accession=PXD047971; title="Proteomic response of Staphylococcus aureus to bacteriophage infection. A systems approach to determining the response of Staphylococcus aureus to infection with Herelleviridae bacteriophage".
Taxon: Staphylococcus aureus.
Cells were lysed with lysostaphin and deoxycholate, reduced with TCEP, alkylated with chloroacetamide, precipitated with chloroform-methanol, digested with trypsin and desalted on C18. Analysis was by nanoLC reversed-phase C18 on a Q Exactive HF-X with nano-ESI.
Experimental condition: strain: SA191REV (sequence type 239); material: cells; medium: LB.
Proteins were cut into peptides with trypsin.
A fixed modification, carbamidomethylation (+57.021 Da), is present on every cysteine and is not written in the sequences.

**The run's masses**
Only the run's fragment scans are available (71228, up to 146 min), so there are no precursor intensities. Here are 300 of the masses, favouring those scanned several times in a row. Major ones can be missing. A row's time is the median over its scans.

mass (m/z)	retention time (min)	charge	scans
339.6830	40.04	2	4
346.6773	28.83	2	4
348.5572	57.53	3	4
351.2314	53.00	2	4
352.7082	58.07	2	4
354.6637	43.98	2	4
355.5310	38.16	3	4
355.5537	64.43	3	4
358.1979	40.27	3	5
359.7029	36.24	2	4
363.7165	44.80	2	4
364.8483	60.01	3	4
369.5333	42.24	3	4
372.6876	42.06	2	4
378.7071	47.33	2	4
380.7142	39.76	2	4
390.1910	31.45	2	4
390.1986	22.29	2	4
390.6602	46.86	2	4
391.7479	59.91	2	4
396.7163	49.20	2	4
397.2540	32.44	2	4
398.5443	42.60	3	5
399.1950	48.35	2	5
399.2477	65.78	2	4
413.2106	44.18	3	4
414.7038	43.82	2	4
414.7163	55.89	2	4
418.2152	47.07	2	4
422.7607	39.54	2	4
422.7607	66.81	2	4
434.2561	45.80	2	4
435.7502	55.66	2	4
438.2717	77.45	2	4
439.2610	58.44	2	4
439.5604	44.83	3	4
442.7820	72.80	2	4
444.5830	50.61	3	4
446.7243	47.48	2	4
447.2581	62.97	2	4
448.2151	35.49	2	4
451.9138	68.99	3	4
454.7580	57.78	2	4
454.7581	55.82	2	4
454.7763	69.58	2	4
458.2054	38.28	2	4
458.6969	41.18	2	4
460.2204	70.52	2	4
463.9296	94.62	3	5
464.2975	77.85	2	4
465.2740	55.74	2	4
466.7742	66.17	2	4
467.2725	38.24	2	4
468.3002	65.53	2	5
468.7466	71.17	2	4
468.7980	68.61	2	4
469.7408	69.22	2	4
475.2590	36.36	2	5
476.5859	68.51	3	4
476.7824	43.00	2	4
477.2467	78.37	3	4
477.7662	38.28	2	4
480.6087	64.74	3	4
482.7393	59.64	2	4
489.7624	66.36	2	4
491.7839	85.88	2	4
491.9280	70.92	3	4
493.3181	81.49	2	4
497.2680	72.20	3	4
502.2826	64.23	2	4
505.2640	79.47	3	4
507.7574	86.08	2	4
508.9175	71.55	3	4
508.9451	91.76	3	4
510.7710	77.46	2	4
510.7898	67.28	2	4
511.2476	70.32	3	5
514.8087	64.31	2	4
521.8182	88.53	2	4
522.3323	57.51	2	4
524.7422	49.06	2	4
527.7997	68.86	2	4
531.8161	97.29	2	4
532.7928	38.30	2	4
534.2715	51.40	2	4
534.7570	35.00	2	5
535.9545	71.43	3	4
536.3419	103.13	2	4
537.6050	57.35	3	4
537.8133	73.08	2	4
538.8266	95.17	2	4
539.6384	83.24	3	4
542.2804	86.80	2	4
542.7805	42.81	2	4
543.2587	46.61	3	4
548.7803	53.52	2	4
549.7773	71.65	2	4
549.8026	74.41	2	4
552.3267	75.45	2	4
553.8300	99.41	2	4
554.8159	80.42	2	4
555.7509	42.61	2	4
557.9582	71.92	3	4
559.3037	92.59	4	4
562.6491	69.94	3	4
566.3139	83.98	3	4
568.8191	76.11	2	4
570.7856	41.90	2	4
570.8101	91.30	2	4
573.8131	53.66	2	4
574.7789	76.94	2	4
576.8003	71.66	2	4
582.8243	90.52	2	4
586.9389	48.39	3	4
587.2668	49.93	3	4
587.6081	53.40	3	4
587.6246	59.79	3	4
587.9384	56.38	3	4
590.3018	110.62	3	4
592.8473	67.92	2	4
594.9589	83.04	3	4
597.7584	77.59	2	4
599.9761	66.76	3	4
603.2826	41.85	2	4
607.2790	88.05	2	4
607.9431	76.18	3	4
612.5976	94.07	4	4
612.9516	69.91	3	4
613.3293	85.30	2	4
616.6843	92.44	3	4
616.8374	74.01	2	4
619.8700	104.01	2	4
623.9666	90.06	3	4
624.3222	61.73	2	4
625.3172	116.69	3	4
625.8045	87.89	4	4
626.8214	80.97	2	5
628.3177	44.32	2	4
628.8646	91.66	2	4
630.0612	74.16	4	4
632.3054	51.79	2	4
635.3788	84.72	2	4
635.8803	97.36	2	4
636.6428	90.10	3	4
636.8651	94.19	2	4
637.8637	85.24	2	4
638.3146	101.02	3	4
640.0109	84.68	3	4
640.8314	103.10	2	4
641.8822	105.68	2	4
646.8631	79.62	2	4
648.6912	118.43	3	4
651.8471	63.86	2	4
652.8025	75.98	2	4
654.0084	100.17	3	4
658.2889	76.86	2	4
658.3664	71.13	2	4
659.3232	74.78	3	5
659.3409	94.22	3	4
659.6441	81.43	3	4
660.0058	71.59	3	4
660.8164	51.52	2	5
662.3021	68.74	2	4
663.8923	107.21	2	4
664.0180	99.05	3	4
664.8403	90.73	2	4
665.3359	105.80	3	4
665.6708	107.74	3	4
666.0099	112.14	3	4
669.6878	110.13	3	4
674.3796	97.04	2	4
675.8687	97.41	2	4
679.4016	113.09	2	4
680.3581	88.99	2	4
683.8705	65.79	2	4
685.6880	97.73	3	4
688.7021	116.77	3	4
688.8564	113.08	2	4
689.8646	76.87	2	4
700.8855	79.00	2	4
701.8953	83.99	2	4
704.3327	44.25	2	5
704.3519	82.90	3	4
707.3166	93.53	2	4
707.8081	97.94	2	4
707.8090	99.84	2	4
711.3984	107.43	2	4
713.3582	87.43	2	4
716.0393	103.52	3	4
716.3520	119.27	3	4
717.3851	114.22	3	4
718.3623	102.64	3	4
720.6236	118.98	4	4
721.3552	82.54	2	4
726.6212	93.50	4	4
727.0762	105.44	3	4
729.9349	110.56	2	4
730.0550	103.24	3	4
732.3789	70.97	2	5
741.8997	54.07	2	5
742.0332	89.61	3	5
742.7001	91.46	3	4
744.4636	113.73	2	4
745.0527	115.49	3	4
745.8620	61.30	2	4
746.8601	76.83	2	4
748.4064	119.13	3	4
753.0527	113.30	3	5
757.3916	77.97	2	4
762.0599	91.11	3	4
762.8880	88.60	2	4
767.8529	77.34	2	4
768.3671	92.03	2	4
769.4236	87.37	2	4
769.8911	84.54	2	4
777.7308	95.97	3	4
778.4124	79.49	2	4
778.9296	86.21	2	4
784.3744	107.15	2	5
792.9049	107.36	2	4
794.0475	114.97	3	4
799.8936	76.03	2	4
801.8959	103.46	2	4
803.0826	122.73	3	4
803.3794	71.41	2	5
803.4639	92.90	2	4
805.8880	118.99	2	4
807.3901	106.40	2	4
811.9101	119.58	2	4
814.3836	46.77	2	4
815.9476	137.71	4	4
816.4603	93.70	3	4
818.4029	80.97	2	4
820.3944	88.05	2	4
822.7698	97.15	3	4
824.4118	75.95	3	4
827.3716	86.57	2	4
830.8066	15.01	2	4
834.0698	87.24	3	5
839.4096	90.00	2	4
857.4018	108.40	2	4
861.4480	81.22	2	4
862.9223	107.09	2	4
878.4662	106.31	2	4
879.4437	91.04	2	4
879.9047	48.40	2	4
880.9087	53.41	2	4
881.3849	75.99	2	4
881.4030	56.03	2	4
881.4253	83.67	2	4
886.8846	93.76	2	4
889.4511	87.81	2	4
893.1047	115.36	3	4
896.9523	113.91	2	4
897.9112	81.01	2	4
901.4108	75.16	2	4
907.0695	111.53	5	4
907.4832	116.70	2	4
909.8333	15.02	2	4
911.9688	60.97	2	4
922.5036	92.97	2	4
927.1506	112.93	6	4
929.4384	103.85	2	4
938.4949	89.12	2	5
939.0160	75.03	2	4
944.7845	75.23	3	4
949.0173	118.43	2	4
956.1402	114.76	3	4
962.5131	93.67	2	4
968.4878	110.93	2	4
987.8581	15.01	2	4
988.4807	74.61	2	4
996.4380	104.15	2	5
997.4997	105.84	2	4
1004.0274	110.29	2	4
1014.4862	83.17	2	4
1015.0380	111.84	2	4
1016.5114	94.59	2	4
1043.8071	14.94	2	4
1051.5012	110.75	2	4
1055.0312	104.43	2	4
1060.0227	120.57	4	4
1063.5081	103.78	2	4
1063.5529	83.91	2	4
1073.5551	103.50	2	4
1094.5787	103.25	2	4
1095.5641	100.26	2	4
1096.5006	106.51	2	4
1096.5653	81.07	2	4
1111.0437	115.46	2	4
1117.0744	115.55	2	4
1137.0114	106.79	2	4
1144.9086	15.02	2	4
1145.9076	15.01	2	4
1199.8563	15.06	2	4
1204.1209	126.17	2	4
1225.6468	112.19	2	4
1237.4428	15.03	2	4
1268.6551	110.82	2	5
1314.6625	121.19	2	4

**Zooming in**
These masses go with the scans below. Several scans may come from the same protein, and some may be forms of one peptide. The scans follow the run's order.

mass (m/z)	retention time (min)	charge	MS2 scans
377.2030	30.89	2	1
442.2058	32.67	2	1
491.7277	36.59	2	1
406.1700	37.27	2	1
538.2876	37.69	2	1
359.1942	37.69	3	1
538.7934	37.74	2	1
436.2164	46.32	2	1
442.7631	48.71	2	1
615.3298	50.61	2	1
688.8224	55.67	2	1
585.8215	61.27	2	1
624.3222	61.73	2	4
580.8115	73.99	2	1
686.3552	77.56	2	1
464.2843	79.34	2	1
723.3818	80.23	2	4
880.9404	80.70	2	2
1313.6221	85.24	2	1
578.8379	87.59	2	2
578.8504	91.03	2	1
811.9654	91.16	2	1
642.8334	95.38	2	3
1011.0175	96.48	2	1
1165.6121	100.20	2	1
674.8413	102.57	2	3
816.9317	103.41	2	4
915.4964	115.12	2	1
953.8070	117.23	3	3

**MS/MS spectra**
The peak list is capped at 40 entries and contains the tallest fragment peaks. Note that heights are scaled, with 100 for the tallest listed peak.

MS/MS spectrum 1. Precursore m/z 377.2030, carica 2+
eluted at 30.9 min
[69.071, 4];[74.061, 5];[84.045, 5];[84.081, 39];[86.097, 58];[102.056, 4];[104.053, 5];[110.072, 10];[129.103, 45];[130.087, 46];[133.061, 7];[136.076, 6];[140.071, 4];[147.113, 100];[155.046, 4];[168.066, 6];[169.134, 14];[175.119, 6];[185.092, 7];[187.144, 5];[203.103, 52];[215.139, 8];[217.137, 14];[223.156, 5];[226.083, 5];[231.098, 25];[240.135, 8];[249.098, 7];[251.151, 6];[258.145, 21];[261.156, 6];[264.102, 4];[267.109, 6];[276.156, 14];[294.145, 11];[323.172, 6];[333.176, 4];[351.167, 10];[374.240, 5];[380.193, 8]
Interpreted peaks: -
Match: no confident match

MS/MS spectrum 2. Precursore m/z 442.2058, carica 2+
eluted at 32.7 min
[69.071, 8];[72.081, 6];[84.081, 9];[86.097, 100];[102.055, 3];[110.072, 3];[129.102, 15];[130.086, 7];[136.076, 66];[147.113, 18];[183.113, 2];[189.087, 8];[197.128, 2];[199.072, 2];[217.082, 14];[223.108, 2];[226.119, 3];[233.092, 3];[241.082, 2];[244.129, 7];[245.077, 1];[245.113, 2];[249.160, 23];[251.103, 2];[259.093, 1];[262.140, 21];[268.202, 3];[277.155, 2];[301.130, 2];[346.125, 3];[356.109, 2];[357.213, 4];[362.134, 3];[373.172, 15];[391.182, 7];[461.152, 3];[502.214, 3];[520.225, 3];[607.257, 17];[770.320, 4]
Interpreted peaks: {"147.113": "y1 +K", "262.140": "y2 +D", "391.182": "y3 +E", "520.225": "y4 +E", "607.257": "y5 +S", "770.320": "y6 +Y", "277.155": "b2 +IY", "129.102": "y1-H2O", "130.086": "y1-NH3", "244.129": "y2-H2O", "245.113": "y2-NH3", "373.172": "y3-H2O", "502.214": "y4-H2O", "249.160": "a2", "189.087": "internal SE-CO", "199.072": "internal SE-H2O", "217.082": "internal SE", "223.108": "internal YS-CO", "233.092": "internal YS-H2O", "241.082": "internal EE-H2O", "245.077": "internal ED", "251.103": "internal YS", "259.093": "internal EE", "346.125": "internal SEE", "461.152": "internal SEED", "84.081": "K-NH3 immonium", "86.097": "L/I immonium", "102.055": "E immonium", "136.076": "Y immonium"}
Match: IYSEEDK, probability 0.99
Source protein: DNA-directed RNA polymerase subunit alpha (rpoA, P66705)

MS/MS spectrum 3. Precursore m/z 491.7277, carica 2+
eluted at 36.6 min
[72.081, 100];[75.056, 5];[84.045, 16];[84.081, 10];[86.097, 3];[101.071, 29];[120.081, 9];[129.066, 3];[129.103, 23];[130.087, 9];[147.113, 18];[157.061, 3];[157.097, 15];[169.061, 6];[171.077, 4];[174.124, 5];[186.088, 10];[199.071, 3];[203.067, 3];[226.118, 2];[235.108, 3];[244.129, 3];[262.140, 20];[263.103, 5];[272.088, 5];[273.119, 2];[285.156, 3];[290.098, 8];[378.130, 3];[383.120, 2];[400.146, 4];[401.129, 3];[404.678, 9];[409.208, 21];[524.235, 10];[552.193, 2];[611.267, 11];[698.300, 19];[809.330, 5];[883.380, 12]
Interpreted peaks: {"147.113": "y1 +K", "262.140": "y2 +D", "409.208": "y3 +F", "524.235": "y4 +D", "611.267": "y5 +S", "698.300": "y6 +S", "883.380": "y8 +GQ", "157.097": "b2 +VG", "285.156": "b3 +Q", "130.087": "y1-NH3", "244.129": "y2-H2O", "809.330": "y7-NH3", "404.678": "y7-H2O++", "129.103": "a2", "186.088": "internal GQ", "203.067": "internal SD", "235.108": "internal DF-CO", "263.103": "internal DF", "272.088": "internal SSD-H2O", "273.119": "internal GQS", "290.098": "internal SSD", "378.130": "internal DFD", "72.081": "V immonium", "84.045": "Q-NH3 immonium", "84.081": "K-NH3 immonium", "101.071": "Q immonium", "120.081": "F immonium"}
Match: VGQSSDFDK, probability 0.99
Source protein: DNA-directed RNA polymerase subunit alpha (rpoA, P66705)

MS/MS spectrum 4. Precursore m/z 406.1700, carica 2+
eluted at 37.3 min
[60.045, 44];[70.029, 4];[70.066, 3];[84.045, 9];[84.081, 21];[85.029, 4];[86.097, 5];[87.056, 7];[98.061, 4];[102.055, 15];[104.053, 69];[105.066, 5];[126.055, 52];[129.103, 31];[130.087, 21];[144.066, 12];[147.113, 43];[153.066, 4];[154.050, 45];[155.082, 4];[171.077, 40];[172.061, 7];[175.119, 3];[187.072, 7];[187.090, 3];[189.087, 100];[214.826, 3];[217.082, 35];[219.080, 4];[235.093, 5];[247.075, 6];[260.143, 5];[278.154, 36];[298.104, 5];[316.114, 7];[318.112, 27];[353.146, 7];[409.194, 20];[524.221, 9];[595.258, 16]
Interpreted peaks: {"147.113": "y1 +K", "278.154": "y2 +M", "409.194": "y3 +M", "524.221": "y4 +D", "595.258": "y5 +A", "217.082": "b2 +SE", "129.103": "y1-H2O", "130.087": "y1-NH3", "260.143": "y2-H2O", "60.045": "a1", "189.087": "a2", "187.072": "internal AD", "219.080": "internal DM-CO", "247.075": "internal DM", "298.104": "internal EAD-H2O", "316.114": "internal EAD", "318.112": "internal ADM", "84.045": "E-H2O immonium", "84.081": "K-NH3 immonium", "102.055": "E immonium", "104.053": "M immonium"}
Match: SEADMMK, probability 0.99
Source protein: DNA-directed RNA polymerase subunit alpha (rpoA, P66705)

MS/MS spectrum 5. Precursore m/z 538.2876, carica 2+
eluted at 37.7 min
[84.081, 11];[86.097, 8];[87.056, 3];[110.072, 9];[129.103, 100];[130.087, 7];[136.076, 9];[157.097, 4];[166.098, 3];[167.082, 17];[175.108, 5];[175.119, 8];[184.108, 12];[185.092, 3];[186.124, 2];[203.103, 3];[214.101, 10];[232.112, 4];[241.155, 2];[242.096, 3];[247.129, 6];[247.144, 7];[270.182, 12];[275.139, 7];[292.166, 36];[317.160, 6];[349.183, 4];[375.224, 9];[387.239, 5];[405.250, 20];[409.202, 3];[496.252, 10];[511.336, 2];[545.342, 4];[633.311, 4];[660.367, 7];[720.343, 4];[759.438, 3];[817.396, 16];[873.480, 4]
Interpreted peaks: {"175.119": "y1 +R", "545.342": "y4 +ELK", "660.367": "y5 +D", "759.438": "y6 +V", "873.480": "y7 +N", "203.103": "b2 +TT", "185.092": "b2-H2O", "175.108": "a2", "84.081": "K-NH3 immonium", "86.097": "L/I immonium", "87.056": "N immonium"}
Match: TTNVDELKR, probability 0.90
Source protein: Carbamate kinase 1 (arcC1, Q99UU0)
Probably mixed in: QMPSHFSSR (2+), giving y3 349.183, y4 496.252, y5 633.311, y6 720.343, y7 817.396

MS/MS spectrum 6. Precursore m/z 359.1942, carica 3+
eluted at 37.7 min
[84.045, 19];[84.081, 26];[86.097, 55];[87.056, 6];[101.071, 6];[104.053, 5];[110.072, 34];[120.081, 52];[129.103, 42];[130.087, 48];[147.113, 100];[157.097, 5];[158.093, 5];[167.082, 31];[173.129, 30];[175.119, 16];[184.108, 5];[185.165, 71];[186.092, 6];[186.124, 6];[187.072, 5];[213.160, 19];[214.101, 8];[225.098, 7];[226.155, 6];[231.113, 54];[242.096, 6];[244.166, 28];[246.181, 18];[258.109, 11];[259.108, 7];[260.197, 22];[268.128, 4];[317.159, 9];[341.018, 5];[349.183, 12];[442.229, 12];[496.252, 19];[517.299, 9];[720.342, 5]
Interpreted peaks: {"175.119": "y1 +R", "158.093": "y1-NH3", "442.229": "b8-H2O++", "84.045": "E-H2O immonium", "84.081": "K-NH3 immonium", "86.097": "L/I immonium", "87.056": "N immonium"}
Match: TTNVDELKR, probability 0.45
Source protein: Carbamate kinase 1 (arcC1, Q99UU0), if the peptide is right

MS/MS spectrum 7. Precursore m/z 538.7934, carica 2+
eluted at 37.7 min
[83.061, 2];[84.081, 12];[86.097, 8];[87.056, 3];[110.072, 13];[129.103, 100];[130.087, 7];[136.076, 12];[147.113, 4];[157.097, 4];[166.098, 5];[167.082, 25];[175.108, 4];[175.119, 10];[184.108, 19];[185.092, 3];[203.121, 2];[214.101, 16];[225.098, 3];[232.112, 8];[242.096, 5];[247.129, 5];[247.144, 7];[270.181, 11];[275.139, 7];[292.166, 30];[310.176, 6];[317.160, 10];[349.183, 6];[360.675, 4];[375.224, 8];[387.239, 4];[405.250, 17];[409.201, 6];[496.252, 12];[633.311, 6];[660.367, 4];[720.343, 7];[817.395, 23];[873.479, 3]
Interpreted peaks: {"175.119": "y1 +R", "660.367": "y5", "873.479": "y7 +NV", "185.092": "b2-H2O", "175.108": "a2", "84.081": "K-NH3 immonium", "86.097": "L/I immonium", "87.056": "N immonium"}
Match: TTNVDELKR picked at isotope +1, probability 0.65
Source protein: Carbamate kinase 1 (arcC1, Q99UU0), if the peptide is right

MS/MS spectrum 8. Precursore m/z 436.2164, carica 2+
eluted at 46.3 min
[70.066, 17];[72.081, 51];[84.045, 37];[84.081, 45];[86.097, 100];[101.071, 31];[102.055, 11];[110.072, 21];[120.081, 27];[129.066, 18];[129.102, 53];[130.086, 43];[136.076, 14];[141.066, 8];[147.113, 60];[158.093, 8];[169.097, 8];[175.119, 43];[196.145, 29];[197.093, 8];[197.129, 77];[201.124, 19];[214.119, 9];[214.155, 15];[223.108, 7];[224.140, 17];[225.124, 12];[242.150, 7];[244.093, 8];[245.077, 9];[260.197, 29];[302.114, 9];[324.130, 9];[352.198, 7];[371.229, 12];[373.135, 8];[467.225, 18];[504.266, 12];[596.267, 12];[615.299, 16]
Interpreted peaks: -
Match: not identified

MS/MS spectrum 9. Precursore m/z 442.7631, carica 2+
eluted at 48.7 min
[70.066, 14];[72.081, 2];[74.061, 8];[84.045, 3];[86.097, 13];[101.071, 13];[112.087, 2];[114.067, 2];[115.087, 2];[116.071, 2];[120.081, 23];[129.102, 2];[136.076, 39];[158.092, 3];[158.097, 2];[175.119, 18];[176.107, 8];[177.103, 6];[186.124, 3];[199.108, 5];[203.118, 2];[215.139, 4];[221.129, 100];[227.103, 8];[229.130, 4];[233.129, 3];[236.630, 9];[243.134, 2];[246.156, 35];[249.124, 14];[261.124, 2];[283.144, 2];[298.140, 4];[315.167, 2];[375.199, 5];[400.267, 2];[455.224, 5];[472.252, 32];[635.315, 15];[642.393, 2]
Interpreted peaks: {"175.119": "y1 +R", "400.267": "y3 +KP", "642.393": "y5 +IE", "243.134": "b2 +IE", "158.092": "y1-NH3", "215.139": "a2", "70.066": "P immonium", "84.045": "E-H2O immonium", "86.097": "L/I immonium", "112.087": "R-NH3 immonium"}
Match: IEIEKPR, probability 0.90
Source protein: DNA-directed RNA polymerase subunit alpha (rpoA, P66705)

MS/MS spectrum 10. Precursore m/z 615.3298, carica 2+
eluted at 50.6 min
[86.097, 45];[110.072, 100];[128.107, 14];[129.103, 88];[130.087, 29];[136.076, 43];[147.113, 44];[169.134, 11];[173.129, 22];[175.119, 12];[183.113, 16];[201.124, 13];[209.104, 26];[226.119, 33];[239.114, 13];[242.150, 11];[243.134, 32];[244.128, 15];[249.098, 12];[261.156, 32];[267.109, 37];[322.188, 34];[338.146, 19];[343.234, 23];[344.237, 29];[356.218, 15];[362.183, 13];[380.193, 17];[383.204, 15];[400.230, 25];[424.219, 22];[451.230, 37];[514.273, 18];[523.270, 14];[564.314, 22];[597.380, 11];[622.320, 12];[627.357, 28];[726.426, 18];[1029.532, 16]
Interpreted peaks: {"147.113": "y1 +K", "261.156": "y2 +N", "424.219": "y3 +Y", "523.270": "y8++", "322.188": "b3 +IAH", "451.230": "b4 +E", "564.314": "b5 +I", "129.103": "y1-H2O", "130.087": "y1-NH3", "244.128": "y2-NH3", "209.104": "internal AH", "239.114": "internal HE-CO", "243.134": "internal EI", "249.098": "internal HE-H2O", "267.109": "internal HE", "338.146": "internal AHE", "356.218": "internal EIL", "362.183": "internal HEI-H2O", "380.193": "internal HEI", "86.097": "L/I immonium", "110.072": "H immonium", "136.076": "Y immonium"}
Match: IAHEILEYNK, probability 0.99
Source protein: Bifunctional protein PyrR (pyrR, P65943)

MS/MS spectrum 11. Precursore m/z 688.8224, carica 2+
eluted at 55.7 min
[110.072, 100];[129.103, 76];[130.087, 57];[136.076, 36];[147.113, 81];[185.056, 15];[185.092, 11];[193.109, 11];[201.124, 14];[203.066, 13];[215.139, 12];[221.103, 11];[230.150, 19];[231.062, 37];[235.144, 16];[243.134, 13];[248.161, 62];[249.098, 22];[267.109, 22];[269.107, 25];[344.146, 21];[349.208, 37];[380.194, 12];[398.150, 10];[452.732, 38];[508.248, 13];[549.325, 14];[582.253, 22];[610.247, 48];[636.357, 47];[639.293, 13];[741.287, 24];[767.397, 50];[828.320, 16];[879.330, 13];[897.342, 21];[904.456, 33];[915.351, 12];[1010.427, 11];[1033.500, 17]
Interpreted peaks: {"147.113": "y1 +K", "248.161": "y2 +T", "349.208": "y3 +T", "549.325": "y5 +SL", "636.357": "y6 +S", "767.397": "y7 +M", "904.456": "y8 +H", "452.732": "y8++", "1033.500": "y9 +E", "231.062": "b2 +DD", "344.146": "b3 +I", "610.247": "b5 +EH", "741.287": "b6 +M", "828.320": "b7 +S", "915.351": "b8 +S", "129.103": "y1-H2O", "130.087": "y1-NH3", "230.150": "y2-H2O", "508.248": "y9-H2O++", "897.342": "b8-H2O", "1010.427": "b9-H2O", "203.066": "a2", "582.253": "a5", "201.124": "internal SL", "215.139": "internal LT", "243.134": "internal IE", "249.098": "internal EH-H2O", "267.109": "internal EH", "269.107": "internal HM", "380.194": "internal IEH", "398.150": "internal EHM", "110.072": "H immonium"}
Match: DDIEHMSSLTTK, probability 0.99
Source protein: Bifunctional protein PyrR (pyrR, P65943)

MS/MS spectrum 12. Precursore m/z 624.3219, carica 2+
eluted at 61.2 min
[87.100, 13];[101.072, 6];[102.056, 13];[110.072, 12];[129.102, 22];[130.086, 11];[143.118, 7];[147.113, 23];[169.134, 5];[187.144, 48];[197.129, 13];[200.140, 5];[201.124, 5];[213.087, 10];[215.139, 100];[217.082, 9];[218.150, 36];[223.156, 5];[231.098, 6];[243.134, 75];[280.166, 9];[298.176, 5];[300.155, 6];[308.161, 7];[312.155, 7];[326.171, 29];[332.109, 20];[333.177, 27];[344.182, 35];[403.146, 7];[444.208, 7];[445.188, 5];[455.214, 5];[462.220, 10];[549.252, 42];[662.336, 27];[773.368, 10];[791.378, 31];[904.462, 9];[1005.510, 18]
Interpreted peaks: {"147.113": "y1 +K", "218.150": "y2 +A", "333.177": "y3 +D", "462.220": "y4 +E", "549.252": "y5 +S", "662.336": "y6 +I", "791.378": "y7 +E", "904.462": "y8 +I", "1005.510": "y9 +T", "243.134": "b2 +IE", "344.182": "b3 +T", "129.102": "y1-H2O", "130.086": "y1-NH3", "200.140": "y2-H2O", "201.124": "y2-NH3", "444.208": "y4-H2O", "445.188": "y4-NH3", "773.368": "y7-H2O", "326.171": "b3-H2O", "215.139": "a2", "213.087": "internal ET-H2O", "217.082": "internal SE", "231.098": "internal ET", "332.109": "internal SED", "403.146": "internal SEDA", "102.056": "E immonium"}
Match: IETIEISEDAK, probability 0.99
Source protein: DNA-directed RNA polymerase subunit alpha (rpoA, P66705)

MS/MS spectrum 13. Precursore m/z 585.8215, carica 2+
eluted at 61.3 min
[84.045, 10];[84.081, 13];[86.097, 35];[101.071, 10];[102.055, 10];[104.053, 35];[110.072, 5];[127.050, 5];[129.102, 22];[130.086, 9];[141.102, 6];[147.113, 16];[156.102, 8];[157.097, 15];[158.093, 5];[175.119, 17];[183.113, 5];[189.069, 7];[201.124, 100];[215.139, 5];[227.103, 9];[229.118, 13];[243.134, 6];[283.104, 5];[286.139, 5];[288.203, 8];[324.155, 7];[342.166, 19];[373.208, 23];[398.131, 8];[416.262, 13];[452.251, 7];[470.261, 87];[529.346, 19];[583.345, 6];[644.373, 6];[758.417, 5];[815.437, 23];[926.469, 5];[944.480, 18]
Interpreted peaks: {"147.113": "y1 +K", "129.102": "y1-H2O", "130.086": "y1-NH3", "157.097": "a2", "84.045": "E-H2O immonium", "84.081": "K-NH3 immonium", "86.097": "L/I immonium", "101.071": "Q immonium", "102.055": "E immonium"}
Match: SPQEQLELVK, probability 0.60; AAPCEILAGLR, probability 0.05
Different peptides fit this precursor.
Source protein: Carbamate kinase 1 (arcC1, Q99UU0), if the peptide is right
Probably mixed in: DIEGNDIQLR (2+), giving y1 175.119, b2 229.118, y2 288.203, y3 416.262, y4 529.346, y5 644.373, y6 758.417, y7 815.437, y8 944.480

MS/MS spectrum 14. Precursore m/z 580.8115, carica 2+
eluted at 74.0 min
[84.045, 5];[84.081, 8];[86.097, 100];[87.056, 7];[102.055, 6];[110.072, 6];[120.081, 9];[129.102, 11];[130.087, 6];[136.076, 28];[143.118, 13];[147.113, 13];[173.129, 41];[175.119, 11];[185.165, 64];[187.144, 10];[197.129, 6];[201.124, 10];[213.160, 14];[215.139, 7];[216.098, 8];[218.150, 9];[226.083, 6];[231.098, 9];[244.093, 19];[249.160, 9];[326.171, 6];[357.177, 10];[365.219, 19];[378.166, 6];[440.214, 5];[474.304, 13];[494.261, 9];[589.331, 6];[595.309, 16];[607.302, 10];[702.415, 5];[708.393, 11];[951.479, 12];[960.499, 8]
Interpreted peaks: {"175.119": "y1 +R", "474.304": "y4 +LSV", "589.331": "y5 +D", "702.415": "y6 +L", "960.499": "y8 +EE", "201.124": "b2 +SI", "173.129": "a2", "84.045": "E-H2O immonium", "86.097": "L/I immonium", "102.055": "E immonium"}
Match: SIEELDLSVR, probability 0.99
Source protein: DNA-directed RNA polymerase subunit alpha (rpoA, P66705)

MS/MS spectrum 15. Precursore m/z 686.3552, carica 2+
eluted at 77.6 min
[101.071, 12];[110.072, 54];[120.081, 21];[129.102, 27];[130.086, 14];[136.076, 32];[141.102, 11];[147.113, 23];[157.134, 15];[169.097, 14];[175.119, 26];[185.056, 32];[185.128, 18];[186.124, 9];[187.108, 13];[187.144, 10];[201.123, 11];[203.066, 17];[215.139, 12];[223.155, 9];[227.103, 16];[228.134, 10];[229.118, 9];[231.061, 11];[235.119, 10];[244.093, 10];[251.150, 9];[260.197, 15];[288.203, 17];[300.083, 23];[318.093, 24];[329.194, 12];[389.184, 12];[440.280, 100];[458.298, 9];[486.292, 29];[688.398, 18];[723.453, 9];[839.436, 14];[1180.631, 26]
Interpreted peaks: {"147.113": "y1 +K", "260.197": "y2 +L", "486.292": "y4 +PE", "203.066": "b2 +DS", "318.093": "b3 +D", "129.102": "y1-H2O", "130.086": "y1-NH3", "185.056": "b2-H2O", "300.083": "b3-H2O"}
Match: DSDVEILNPELK, probability 0.90
Source protein: DNA-directed RNA polymerase subunit alpha (rpoA, P66705)

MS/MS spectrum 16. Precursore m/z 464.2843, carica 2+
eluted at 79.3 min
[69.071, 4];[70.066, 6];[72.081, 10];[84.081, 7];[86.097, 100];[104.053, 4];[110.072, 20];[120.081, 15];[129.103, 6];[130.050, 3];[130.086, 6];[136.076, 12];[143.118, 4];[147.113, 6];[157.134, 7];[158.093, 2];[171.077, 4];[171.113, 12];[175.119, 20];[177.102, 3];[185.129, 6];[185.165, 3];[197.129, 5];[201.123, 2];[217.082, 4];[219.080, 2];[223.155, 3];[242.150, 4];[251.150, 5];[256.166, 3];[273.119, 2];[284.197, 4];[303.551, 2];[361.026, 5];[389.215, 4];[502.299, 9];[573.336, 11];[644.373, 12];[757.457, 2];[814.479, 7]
Interpreted peaks: {"175.119": "y1 +R", "389.215": "y3 +VD", "502.299": "y4 +L", "573.336": "y5 +A", "644.373": "y6 +A", "757.457": "y7 +L", "814.479": "y8 +G", "171.113": "b2 +IG", "284.197": "b3 +L", "158.093": "y1-NH3", "273.119": "y2-NH3", "143.118": "a2", "157.134": "internal LA-CO", "185.129": "internal LA", "242.150": "internal GLA", "256.166": "internal LAA", "72.081": "V immonium", "86.097": "L/I immonium"}
Match: IGLAALVDR, probability 0.99
Source protein: Bifunctional protein PyrR (pyrR, P65943)

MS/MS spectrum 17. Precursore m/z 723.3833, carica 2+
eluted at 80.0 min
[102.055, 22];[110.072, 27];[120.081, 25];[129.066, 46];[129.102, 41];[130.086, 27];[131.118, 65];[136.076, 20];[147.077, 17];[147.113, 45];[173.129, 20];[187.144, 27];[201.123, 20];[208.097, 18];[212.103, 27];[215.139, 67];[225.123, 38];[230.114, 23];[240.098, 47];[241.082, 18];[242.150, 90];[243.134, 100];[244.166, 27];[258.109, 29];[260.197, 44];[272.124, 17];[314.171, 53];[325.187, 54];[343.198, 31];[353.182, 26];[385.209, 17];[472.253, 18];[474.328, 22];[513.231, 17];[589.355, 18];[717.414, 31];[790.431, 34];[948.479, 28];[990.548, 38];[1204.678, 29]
Interpreted peaks: {"147.113": "y1 +K", "244.166": "y2 +P", "472.253": "y4 +NN", "948.479": "y8", "243.134": "b2 +IE", "314.171": "b3 +A", "385.209": "b4 +A", "129.102": "y1-H2O", "130.086": "y1-NH3", "225.123": "b2-H2O", "215.139": "a2", "272.124": "internal EAA", "343.198": "internal AAIS", "102.055": "E immonium", "120.081": "F immonium"}
Match: IEAAISFIENNPK, probability 0.99
Source protein: Carbamate kinase 1 (arcC1, Q99UU0)

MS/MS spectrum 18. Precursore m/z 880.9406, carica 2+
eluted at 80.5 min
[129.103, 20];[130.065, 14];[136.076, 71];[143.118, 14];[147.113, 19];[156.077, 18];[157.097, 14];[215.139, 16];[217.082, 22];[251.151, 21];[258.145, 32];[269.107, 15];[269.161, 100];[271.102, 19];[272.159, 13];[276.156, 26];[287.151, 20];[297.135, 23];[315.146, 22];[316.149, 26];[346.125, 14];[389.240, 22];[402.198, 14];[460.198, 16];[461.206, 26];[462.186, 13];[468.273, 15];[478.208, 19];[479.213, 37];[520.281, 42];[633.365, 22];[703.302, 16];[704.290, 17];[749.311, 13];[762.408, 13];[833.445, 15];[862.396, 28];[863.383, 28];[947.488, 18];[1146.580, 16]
Interpreted peaks: {"147.113": "y1 +K", "276.156": "y2 +E", "389.240": "y3 +I", "520.281": "y4 +M", "633.365": "y5 +I", "762.408": "y6 +E", "833.445": "y7 +A", "947.488": "y8 +N", "1146.580": "y10 +AQ", "157.097": "b2 +VG", "258.145": "y2-H2O", "129.103": "a2", "272.159": "internal GLT", "346.125": "internal TDE"}
Match: VGLTDEAQNAEIMIEK, probability 0.99
Source protein: DNA-directed RNA polymerase subunit alpha (rpoA, P66705)

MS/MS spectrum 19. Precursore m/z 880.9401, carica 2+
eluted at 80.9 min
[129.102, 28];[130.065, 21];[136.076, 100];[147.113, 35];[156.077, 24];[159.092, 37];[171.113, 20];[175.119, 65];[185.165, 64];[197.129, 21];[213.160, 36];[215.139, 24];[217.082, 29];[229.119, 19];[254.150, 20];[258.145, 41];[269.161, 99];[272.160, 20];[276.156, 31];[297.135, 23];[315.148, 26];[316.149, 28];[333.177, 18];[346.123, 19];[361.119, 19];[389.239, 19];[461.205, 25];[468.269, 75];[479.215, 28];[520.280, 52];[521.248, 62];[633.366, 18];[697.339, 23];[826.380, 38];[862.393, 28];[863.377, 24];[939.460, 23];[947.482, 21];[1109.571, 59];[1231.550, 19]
Same precursor as scan 18 and at about the same time. The peaks in common include scan 18's y1, y2, y3, y4, y5 and y8.
Interpreted peaks: {"147.113": "y1 +K", "276.156": "y2 +E", "389.239": "y3 +I", "520.280": "y4 +M", "633.366": "y5 +I", "947.482": "y8 +NAE", "258.145": "y2-H2O", "129.102": "a2"}
Match: VGLTDEAQNAEIMIEK, probability 0.90
Source protein: DNA-directed RNA polymerase subunit alpha (rpoA, P66705)

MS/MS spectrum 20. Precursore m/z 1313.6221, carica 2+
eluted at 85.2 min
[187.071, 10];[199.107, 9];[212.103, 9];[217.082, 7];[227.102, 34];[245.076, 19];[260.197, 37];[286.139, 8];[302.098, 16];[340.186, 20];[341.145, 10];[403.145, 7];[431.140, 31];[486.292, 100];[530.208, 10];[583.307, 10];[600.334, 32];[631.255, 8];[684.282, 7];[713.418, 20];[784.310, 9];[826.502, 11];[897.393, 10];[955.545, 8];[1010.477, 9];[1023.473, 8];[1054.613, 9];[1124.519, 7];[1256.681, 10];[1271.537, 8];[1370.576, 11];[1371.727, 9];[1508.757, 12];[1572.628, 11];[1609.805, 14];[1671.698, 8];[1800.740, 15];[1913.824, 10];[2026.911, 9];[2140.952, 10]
Compared with scan 15, this peptide measures about 1254.53 Da heavier. Shared peaks include that scan's y2 and y4. Shifted by that mass: scan 15's b3 to 1572.628 (b15 here).
Interpreted peaks: {"260.197": "y2 +LK", "486.292": "y4 +PE", "600.334": "y5 +N", "713.418": "y6 +L", "826.502": "y7 +I", "955.545": "y8 +E", "1054.613": "y9 +V", "1256.681": "y11 +SD", "1508.757": "y13 +HD", "1609.805": "y14 +T", "245.076": "b2 +DE", "302.098": "b3 +G", "431.140": "b4 +E", "530.208": "b5 +V", "631.255": "b6 +T", "1370.576": "b13", "1572.628": "b15 +SD", "1671.698": "b16 +V", "1800.740": "b17 +E", "1913.824": "b18 +I", "2026.911": "b19 +L", "2140.952": "b20 +N", "583.307": "y5-NH3", "684.282": "b7-H2O", "217.082": "a2", "403.145": "a4", "187.071": "internal EG", "199.107": "internal PE-CO", "212.103": "internal NP", "227.102": "internal PE", "286.139": "internal GEV", "340.186": "internal PEL", "341.145": "internal NPE"}
Match: DEGEVTASDITHDSDVEILNPELK, probability 0.99
Source protein: DNA-directed RNA polymerase subunit alpha (rpoA, P66705)

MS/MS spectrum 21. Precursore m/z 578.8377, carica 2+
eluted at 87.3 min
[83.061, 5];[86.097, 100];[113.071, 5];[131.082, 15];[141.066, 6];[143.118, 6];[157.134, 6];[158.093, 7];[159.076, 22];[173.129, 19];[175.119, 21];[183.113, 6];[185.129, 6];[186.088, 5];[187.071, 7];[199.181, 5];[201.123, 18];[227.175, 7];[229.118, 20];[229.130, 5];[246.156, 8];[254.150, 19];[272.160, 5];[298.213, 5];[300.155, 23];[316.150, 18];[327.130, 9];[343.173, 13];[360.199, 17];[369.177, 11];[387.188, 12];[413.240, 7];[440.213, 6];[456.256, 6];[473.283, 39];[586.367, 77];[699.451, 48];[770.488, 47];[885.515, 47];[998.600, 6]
Interpreted peaks: {"175.119": "y1 +R", "246.156": "y2 +A", "360.199": "y3 +N", "473.283": "y4 +L", "586.367": "y5 +L", "699.451": "y6 +I", "770.488": "y7 +A", "885.515": "y8 +D", "998.600": "y9 +L", "159.076": "b2 +AS", "272.160": "b3 +L", "387.188": "b4 +D", "158.093": "y1-NH3", "229.130": "y2-NH3", "343.173": "y3-NH3", "456.256": "y4-NH3", "141.066": "b2-H2O", "254.150": "b3-H2O", "369.177": "b4-H2O", "440.213": "b5-H2O", "131.082": "a2", "157.134": "internal AI-CO", "173.129": "internal SL-CO", "183.113": "internal SL-H2O", "185.129": "internal AI", "186.088": "internal NA", "187.071": "internal DA", "199.181": "internal IL-CO", "201.123": "internal SL", "227.175": "internal IL", "229.118": "internal LD", "298.213": "internal AIL", "300.155": "internal LDA", "316.150": "internal SLD", "413.240": "internal LDAI", "86.097": "L/I immonium"}
Match: ASLDAILLNAR, probability 0.99
Source protein: Bifunctional protein PyrR (pyrR, P65943)

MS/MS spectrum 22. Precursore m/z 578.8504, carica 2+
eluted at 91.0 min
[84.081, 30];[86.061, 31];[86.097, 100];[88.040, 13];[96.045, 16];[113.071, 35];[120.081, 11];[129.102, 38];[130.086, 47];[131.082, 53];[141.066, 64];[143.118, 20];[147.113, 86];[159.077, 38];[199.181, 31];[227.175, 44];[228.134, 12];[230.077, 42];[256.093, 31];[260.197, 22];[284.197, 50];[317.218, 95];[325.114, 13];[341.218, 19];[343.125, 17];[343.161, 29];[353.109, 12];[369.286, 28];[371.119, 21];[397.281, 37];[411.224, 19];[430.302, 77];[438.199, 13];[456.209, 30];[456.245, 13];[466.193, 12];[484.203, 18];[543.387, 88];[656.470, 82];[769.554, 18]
Interpreted peaks: {"147.113": "y1 +K", "260.197": "y2 +I", "317.218": "y3 +G", "430.302": "y4 +L", "543.387": "y5 +L", "656.470": "y6 +I", "769.554": "y7 +L", "159.077": "b2 +GT", "129.102": "y1-H2O", "130.086": "y1-NH3", "141.066": "b2-H2O", "256.093": "b3-H2O", "371.119": "b4-NH3", "484.203": "b5-NH3", "131.082": "a2", "199.181": "internal LI-CO", "227.175": "internal LI", "228.134": "internal NL", "230.077": "internal DN", "284.197": "internal LLG", "341.218": "internal NLI", "343.161": "internal DNL", "397.281": "internal ILLG", "456.245": "internal DNLI", "84.081": "K-NH3 immonium", "86.097": "L/I immonium", "88.040": "D immonium"}
Match: GTDNLILLGIK, probability 0.99
Source protein: Bifunctional protein PyrR (pyrR, P65943)

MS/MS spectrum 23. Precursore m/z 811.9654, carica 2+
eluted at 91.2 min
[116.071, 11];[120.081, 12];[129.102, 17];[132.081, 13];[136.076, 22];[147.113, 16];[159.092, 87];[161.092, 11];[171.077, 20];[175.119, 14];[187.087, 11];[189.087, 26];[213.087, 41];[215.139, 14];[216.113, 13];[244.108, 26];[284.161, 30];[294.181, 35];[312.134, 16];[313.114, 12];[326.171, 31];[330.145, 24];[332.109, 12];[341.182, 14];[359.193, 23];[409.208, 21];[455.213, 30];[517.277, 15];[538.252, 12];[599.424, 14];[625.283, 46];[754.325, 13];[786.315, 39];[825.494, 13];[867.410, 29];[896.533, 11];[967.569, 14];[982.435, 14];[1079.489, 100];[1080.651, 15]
Interpreted peaks: {"175.119": "y1 +R", "825.494": "y9", "896.533": "y10 +A", "967.569": "y11 +A", "1080.651": "y12 +I", "313.114": "b3-H2O"}
Match: NDTLVIAAGGGGIPVIR, probability 0.90
Source protein: Carbamate kinase 1 (arcC1, Q99UU0)

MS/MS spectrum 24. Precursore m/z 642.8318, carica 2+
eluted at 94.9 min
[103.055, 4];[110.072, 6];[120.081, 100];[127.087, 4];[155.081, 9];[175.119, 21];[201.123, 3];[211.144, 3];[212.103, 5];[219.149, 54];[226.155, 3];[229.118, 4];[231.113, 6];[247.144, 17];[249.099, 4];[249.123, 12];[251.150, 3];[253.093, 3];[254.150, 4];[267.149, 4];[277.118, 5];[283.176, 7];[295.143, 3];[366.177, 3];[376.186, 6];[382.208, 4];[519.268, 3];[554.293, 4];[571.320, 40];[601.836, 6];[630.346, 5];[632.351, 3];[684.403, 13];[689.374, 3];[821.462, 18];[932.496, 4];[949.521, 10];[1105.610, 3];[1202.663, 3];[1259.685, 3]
Interpreted peaks: -
Match: no confident match
A peptide near this m/z would explain some peaks: FVEFFGPGVQHLPLADR (3+), giving y1 175.119, b2 247.144, b3 376.186, y5 571.320, y6 684.403, y7 821.462, y8 949.521, y10 1105.610, y11 1202.663, y12 1259.685

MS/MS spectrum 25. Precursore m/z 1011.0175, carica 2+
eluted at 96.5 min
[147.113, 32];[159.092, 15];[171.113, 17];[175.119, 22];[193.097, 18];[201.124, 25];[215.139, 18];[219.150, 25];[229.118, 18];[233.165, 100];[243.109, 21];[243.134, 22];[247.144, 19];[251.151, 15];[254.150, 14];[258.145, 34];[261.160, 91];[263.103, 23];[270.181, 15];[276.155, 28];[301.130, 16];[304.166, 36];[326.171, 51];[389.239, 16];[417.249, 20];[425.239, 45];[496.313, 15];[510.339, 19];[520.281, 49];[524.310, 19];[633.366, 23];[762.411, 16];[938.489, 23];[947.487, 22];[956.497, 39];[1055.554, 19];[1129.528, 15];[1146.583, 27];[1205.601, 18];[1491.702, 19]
Compared with scan 18, the neutral mass is about 260.15 Da heavier. Shared peaks include that scan's y1, y2, y3, y4, y5, y6, y8 and y10. Shifted by that mass: scan 18's b2 to 417.249 (b4 here).
Interpreted peaks: {"147.113": "y1 +K", "276.155": "y2 +E", "389.239": "y3 +I", "520.281": "y4 +M", "633.366": "y5 +I", "762.411": "y6 +E", "947.487": "y8 +NA", "1146.583": "y10 +AQ", "1491.702": "y13 +TDE", "261.160": "b2 +IF", "417.249": "b4 +VG", "258.145": "y2-H2O", "233.165": "a2", "171.113": "internal GL", "215.139": "internal LT", "219.150": "internal FV-CO", "243.109": "internal QN", "243.134": "internal EI", "247.144": "internal FV", "270.181": "internal VGL", "304.166": "internal FVG"}
Match: IFVGLTDEAQNAEIMIEK, probability 0.99
Source protein: DNA-directed RNA polymerase subunit alpha (rpoA, P66705)

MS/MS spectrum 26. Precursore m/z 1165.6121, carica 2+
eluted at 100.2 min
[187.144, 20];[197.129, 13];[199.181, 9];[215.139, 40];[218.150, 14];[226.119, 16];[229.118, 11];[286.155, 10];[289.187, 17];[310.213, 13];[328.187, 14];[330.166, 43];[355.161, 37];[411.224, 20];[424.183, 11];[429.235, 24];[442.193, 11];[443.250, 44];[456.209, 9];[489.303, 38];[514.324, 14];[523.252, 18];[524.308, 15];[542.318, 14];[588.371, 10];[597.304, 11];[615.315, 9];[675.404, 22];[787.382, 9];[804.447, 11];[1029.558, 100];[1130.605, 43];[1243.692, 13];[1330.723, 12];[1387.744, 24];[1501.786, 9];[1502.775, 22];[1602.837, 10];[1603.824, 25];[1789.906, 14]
Interpreted peaks: {"218.150": "y2 +AK", "289.187": "y3 +A", "489.303": "y5 +SL", "588.371": "y6 +V", "675.404": "y7 +S", "804.447": "y8 +E", "1029.558": "y10 +PQ", "1130.605": "y11 +T", "1243.692": "y12 +I", "1330.723": "y13 +S", "1387.744": "y14 +G", "1501.786": "y15 +N", "1602.837": "y16 +T", "215.139": "b2 +LT", "443.250": "b4 +LD", "542.318": "b5 +V", "197.129": "b2-H2O", "310.213": "b3-H2O", "524.308": "b5-H2O", "187.144": "a2", "514.324": "a5", "226.119": "internal PQ", "229.118": "internal LD", "286.155": "internal VW", "328.187": "internal LDV", "330.166": "internal TLD", "355.161": "internal PQE", "429.235": "internal TLDV", "442.193": "internal PQES", "456.209": "internal TPQE"}
Match: LTLDVWTNGSITPQESVSLAAK, probability 0.99
Source protein: DNA-directed RNA polymerase subunit alpha (rpoA, P66705)

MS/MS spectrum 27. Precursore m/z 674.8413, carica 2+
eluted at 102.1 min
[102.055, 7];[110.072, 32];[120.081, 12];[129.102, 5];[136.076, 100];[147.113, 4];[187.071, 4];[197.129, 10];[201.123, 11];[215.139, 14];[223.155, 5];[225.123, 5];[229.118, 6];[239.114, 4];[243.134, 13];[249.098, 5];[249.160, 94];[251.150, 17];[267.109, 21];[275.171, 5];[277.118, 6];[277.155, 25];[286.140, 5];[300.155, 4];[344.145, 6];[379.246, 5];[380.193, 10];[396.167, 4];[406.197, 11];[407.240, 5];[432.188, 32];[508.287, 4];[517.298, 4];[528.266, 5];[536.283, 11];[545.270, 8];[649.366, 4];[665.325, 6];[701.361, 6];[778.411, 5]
Interpreted peaks: {"432.188": "y3 +HEF", "545.270": "y4 +L", "701.361": "y6 +GV", "277.155": "b2 +YI", "406.197": "b3 +E", "277.118": "y2-H2O", "249.160": "a2", "187.071": "internal EG", "215.139": "internal IE-CO", "223.155": "internal LH-CO", "225.123": "internal IE-H2O", "239.114": "internal HE-CO", "243.134": "internal IE", "249.098": "internal HE-H2O", "251.150": "internal LH", "267.109": "internal HE", "286.140": "internal EGV", "300.155": "internal IEG", "380.193": "internal LHE", "407.240": "internal GVLH", "102.055": "E immonium", "110.072": "H immonium", "120.081": "F immonium", "136.076": "Y immonium"}
Match: YIEIEGVLHEF, probability 0.99
Source protein: DNA-directed RNA polymerase subunit alpha (rpoA, P66705)

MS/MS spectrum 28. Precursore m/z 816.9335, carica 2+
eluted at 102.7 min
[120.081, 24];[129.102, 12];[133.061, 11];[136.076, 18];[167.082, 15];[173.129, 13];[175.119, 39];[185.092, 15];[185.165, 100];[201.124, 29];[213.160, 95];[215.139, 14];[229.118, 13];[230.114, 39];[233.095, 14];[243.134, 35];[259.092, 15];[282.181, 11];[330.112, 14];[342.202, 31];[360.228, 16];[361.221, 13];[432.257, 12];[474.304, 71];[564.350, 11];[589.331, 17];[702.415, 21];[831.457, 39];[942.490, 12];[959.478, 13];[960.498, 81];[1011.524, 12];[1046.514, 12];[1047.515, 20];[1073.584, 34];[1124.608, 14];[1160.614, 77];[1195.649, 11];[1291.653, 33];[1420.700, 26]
Compared with scan 14, the neutral mass is about 472.24 Da heavier. Shared peaks include that scan's y1, y4, y5, y6 and y8.
Interpreted peaks: {"175.119": "y1 +R", "361.221": "y3 +SV", "474.304": "y4 +L", "589.331": "y5 +D", "702.415": "y6 +L", "831.457": "y7 +E", "960.498": "y8 +E", "1073.584": "y9 +I", "1160.614": "y10 +S", "1291.653": "y11 +M", "1420.700": "y12 +E", "213.160": "b2 +VL", "342.202": "b3 +E", "942.490": "y8-H2O", "185.165": "a2", "173.129": "internal SI-CO", "201.124": "internal SI", "215.139": "internal LE-CO", "229.118": "internal LD", "243.134": "internal LE", "259.092": "internal EE"}
Match: VLEMSIEELDLSVR, probability 0.90
Source protein: DNA-directed RNA polymerase subunit alpha (rpoA, P66705)

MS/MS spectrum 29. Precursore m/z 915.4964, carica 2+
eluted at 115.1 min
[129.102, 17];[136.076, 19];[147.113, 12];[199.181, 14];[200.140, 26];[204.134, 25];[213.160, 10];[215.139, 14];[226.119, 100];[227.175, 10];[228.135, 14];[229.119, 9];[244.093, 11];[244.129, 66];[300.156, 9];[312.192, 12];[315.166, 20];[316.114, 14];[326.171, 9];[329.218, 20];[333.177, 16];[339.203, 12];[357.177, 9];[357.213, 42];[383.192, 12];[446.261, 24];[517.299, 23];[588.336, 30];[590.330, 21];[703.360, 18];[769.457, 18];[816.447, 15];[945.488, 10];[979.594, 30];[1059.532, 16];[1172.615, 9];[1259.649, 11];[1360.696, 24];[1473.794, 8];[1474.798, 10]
Interpreted peaks: {"147.113": "y1 +K", "204.134": "y2 +G", "333.177": "y3 +E", "446.261": "y4 +L", "517.299": "y5 +A", "588.336": "y6 +A", "703.360": "y7 +D", "816.447": "y8 +L", "945.488": "y9 +E", "1059.532": "y10 +N", "1172.615": "y11 +L", "1259.649": "y12 +S", "1360.696": "y13 +T", "1473.794": "y14 +I", "244.129": "b3 +GSV", "357.213": "b4 +L", "129.102": "y1-H2O", "315.166": "y3-H2O", "226.119": "b3-H2O", "339.203": "b4-H2O", "329.218": "a4", "199.181": "internal LI-CO", "200.140": "internal LN-CO", "213.160": "internal VL", "215.139": "internal IT", "227.175": "internal LI", "228.135": "internal LN", "229.119": "internal LD", "244.093": "internal NE", "300.156": "internal LDA", "357.177": "internal LNE", "1474.798": "y14 isotope"}
Match: GSVLITSLNELDAALEGK, probability 0.99
Source protein: Carbamate kinase 1 (arcC1, Q99UU0)

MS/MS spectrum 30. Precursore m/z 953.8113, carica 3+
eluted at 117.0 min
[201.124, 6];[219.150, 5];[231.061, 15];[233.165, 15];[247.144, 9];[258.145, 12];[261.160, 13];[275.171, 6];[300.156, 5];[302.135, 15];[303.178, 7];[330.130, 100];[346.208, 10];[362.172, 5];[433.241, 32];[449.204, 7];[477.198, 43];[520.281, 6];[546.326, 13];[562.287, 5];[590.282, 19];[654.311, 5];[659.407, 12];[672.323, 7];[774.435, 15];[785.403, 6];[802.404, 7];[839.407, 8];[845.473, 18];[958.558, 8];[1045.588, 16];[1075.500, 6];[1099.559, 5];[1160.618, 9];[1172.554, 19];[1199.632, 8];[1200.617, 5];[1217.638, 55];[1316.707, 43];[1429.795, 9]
Interpreted peaks: {"520.281": "y4", "839.407": "b7", "1099.559": "b9 +IF", "258.145": "y2-H2O"}
Match: IMTEHLNIFVGLTDEAQNAEIMIEK, probability 0.60
Source protein: DNA-directed RNA polymerase subunit alpha (rpoA, P66705), if the peptide is right

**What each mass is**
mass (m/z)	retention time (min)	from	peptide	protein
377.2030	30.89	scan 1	no label	-
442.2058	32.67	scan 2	IYSEEDK	rpoA
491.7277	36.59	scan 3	VGQSSDFDK	rpoA
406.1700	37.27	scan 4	SEADMMK	rpoA
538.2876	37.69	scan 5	TTNVDELKR	arcC1
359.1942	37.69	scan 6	TTNVDELKR (only a guess)	arcC1, if the peptide is right
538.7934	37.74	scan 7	TTNVDELKR picked at isotope +1 (uncertain)	arcC1, if the peptide is right
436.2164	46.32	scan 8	no label	-
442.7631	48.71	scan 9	IEIEKPR	rpoA
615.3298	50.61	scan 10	IAHEILEYNK	pyrR
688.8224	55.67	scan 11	DDIEHMSSLTTK	pyrR
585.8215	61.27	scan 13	SPQEQLELVK (uncertain)	arcC1, if the peptide is right
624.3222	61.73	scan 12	IETIEISEDAK	rpoA
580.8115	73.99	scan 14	SIEELDLSVR	rpoA
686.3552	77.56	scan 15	DSDVEILNPELK	rpoA
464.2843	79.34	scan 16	IGLAALVDR	pyrR
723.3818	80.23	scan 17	IEAAISFIENNPK	arcC1
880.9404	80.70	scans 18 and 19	VGLTDEAQNAEIMIEK	rpoA
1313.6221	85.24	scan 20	DEGEVTASDITHDSDVEILNPELK	rpoA
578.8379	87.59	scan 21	ASLDAILLNAR	pyrR
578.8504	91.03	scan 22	GTDNLILLGIK	pyrR
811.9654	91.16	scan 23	NDTLVIAAGGGGIPVIR	arcC1
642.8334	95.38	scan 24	no label	-
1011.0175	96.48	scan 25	IFVGLTDEAQNAEIMIEK	rpoA
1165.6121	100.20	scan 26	LTLDVWTNGSITPQESVSLAAK	rpoA
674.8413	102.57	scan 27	YIEIEGVLHEF	rpoA
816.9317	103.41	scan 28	VLEMSIEELDLSVR	rpoA
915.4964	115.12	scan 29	GSVLITSLNELDAALEGK	arcC1
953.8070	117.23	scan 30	IMTEHLNIFVGLTDEAQNAEIMIEK (uncertain)	rpoA, if the peptide is right

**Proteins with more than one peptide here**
- Scans 2, 3, 4, 9, 12, 14, 15, 18, 19, 20, 25, 26, 27 and 28: 13 peptides of DNA-directed RNA polymerase subunit alpha (rpoA, P66705). These scans cover residues 2-19, 55-65, 89-95, 103-126, 185-215, 223-240, 248-261 and 281-287 of its 314 residues. Scan 30 may belong here too.
- Scans 5, 17, 23 and 29: 4 peptides of Carbamate kinase 1 (arcC1, Q99UU0). These scans cover residues 179-195, 249-257 and 273-303 of its 310 residues. Scans 6, 7 and 13 may belong here too.
- Scans 10, 11, 16, 21 and 22: 5 peptides of Bifunctional protein PyrR (pyrR, P65943). These scans cover residues 19-39, 73-84, 113-123 and 127-135 of its 175 residues.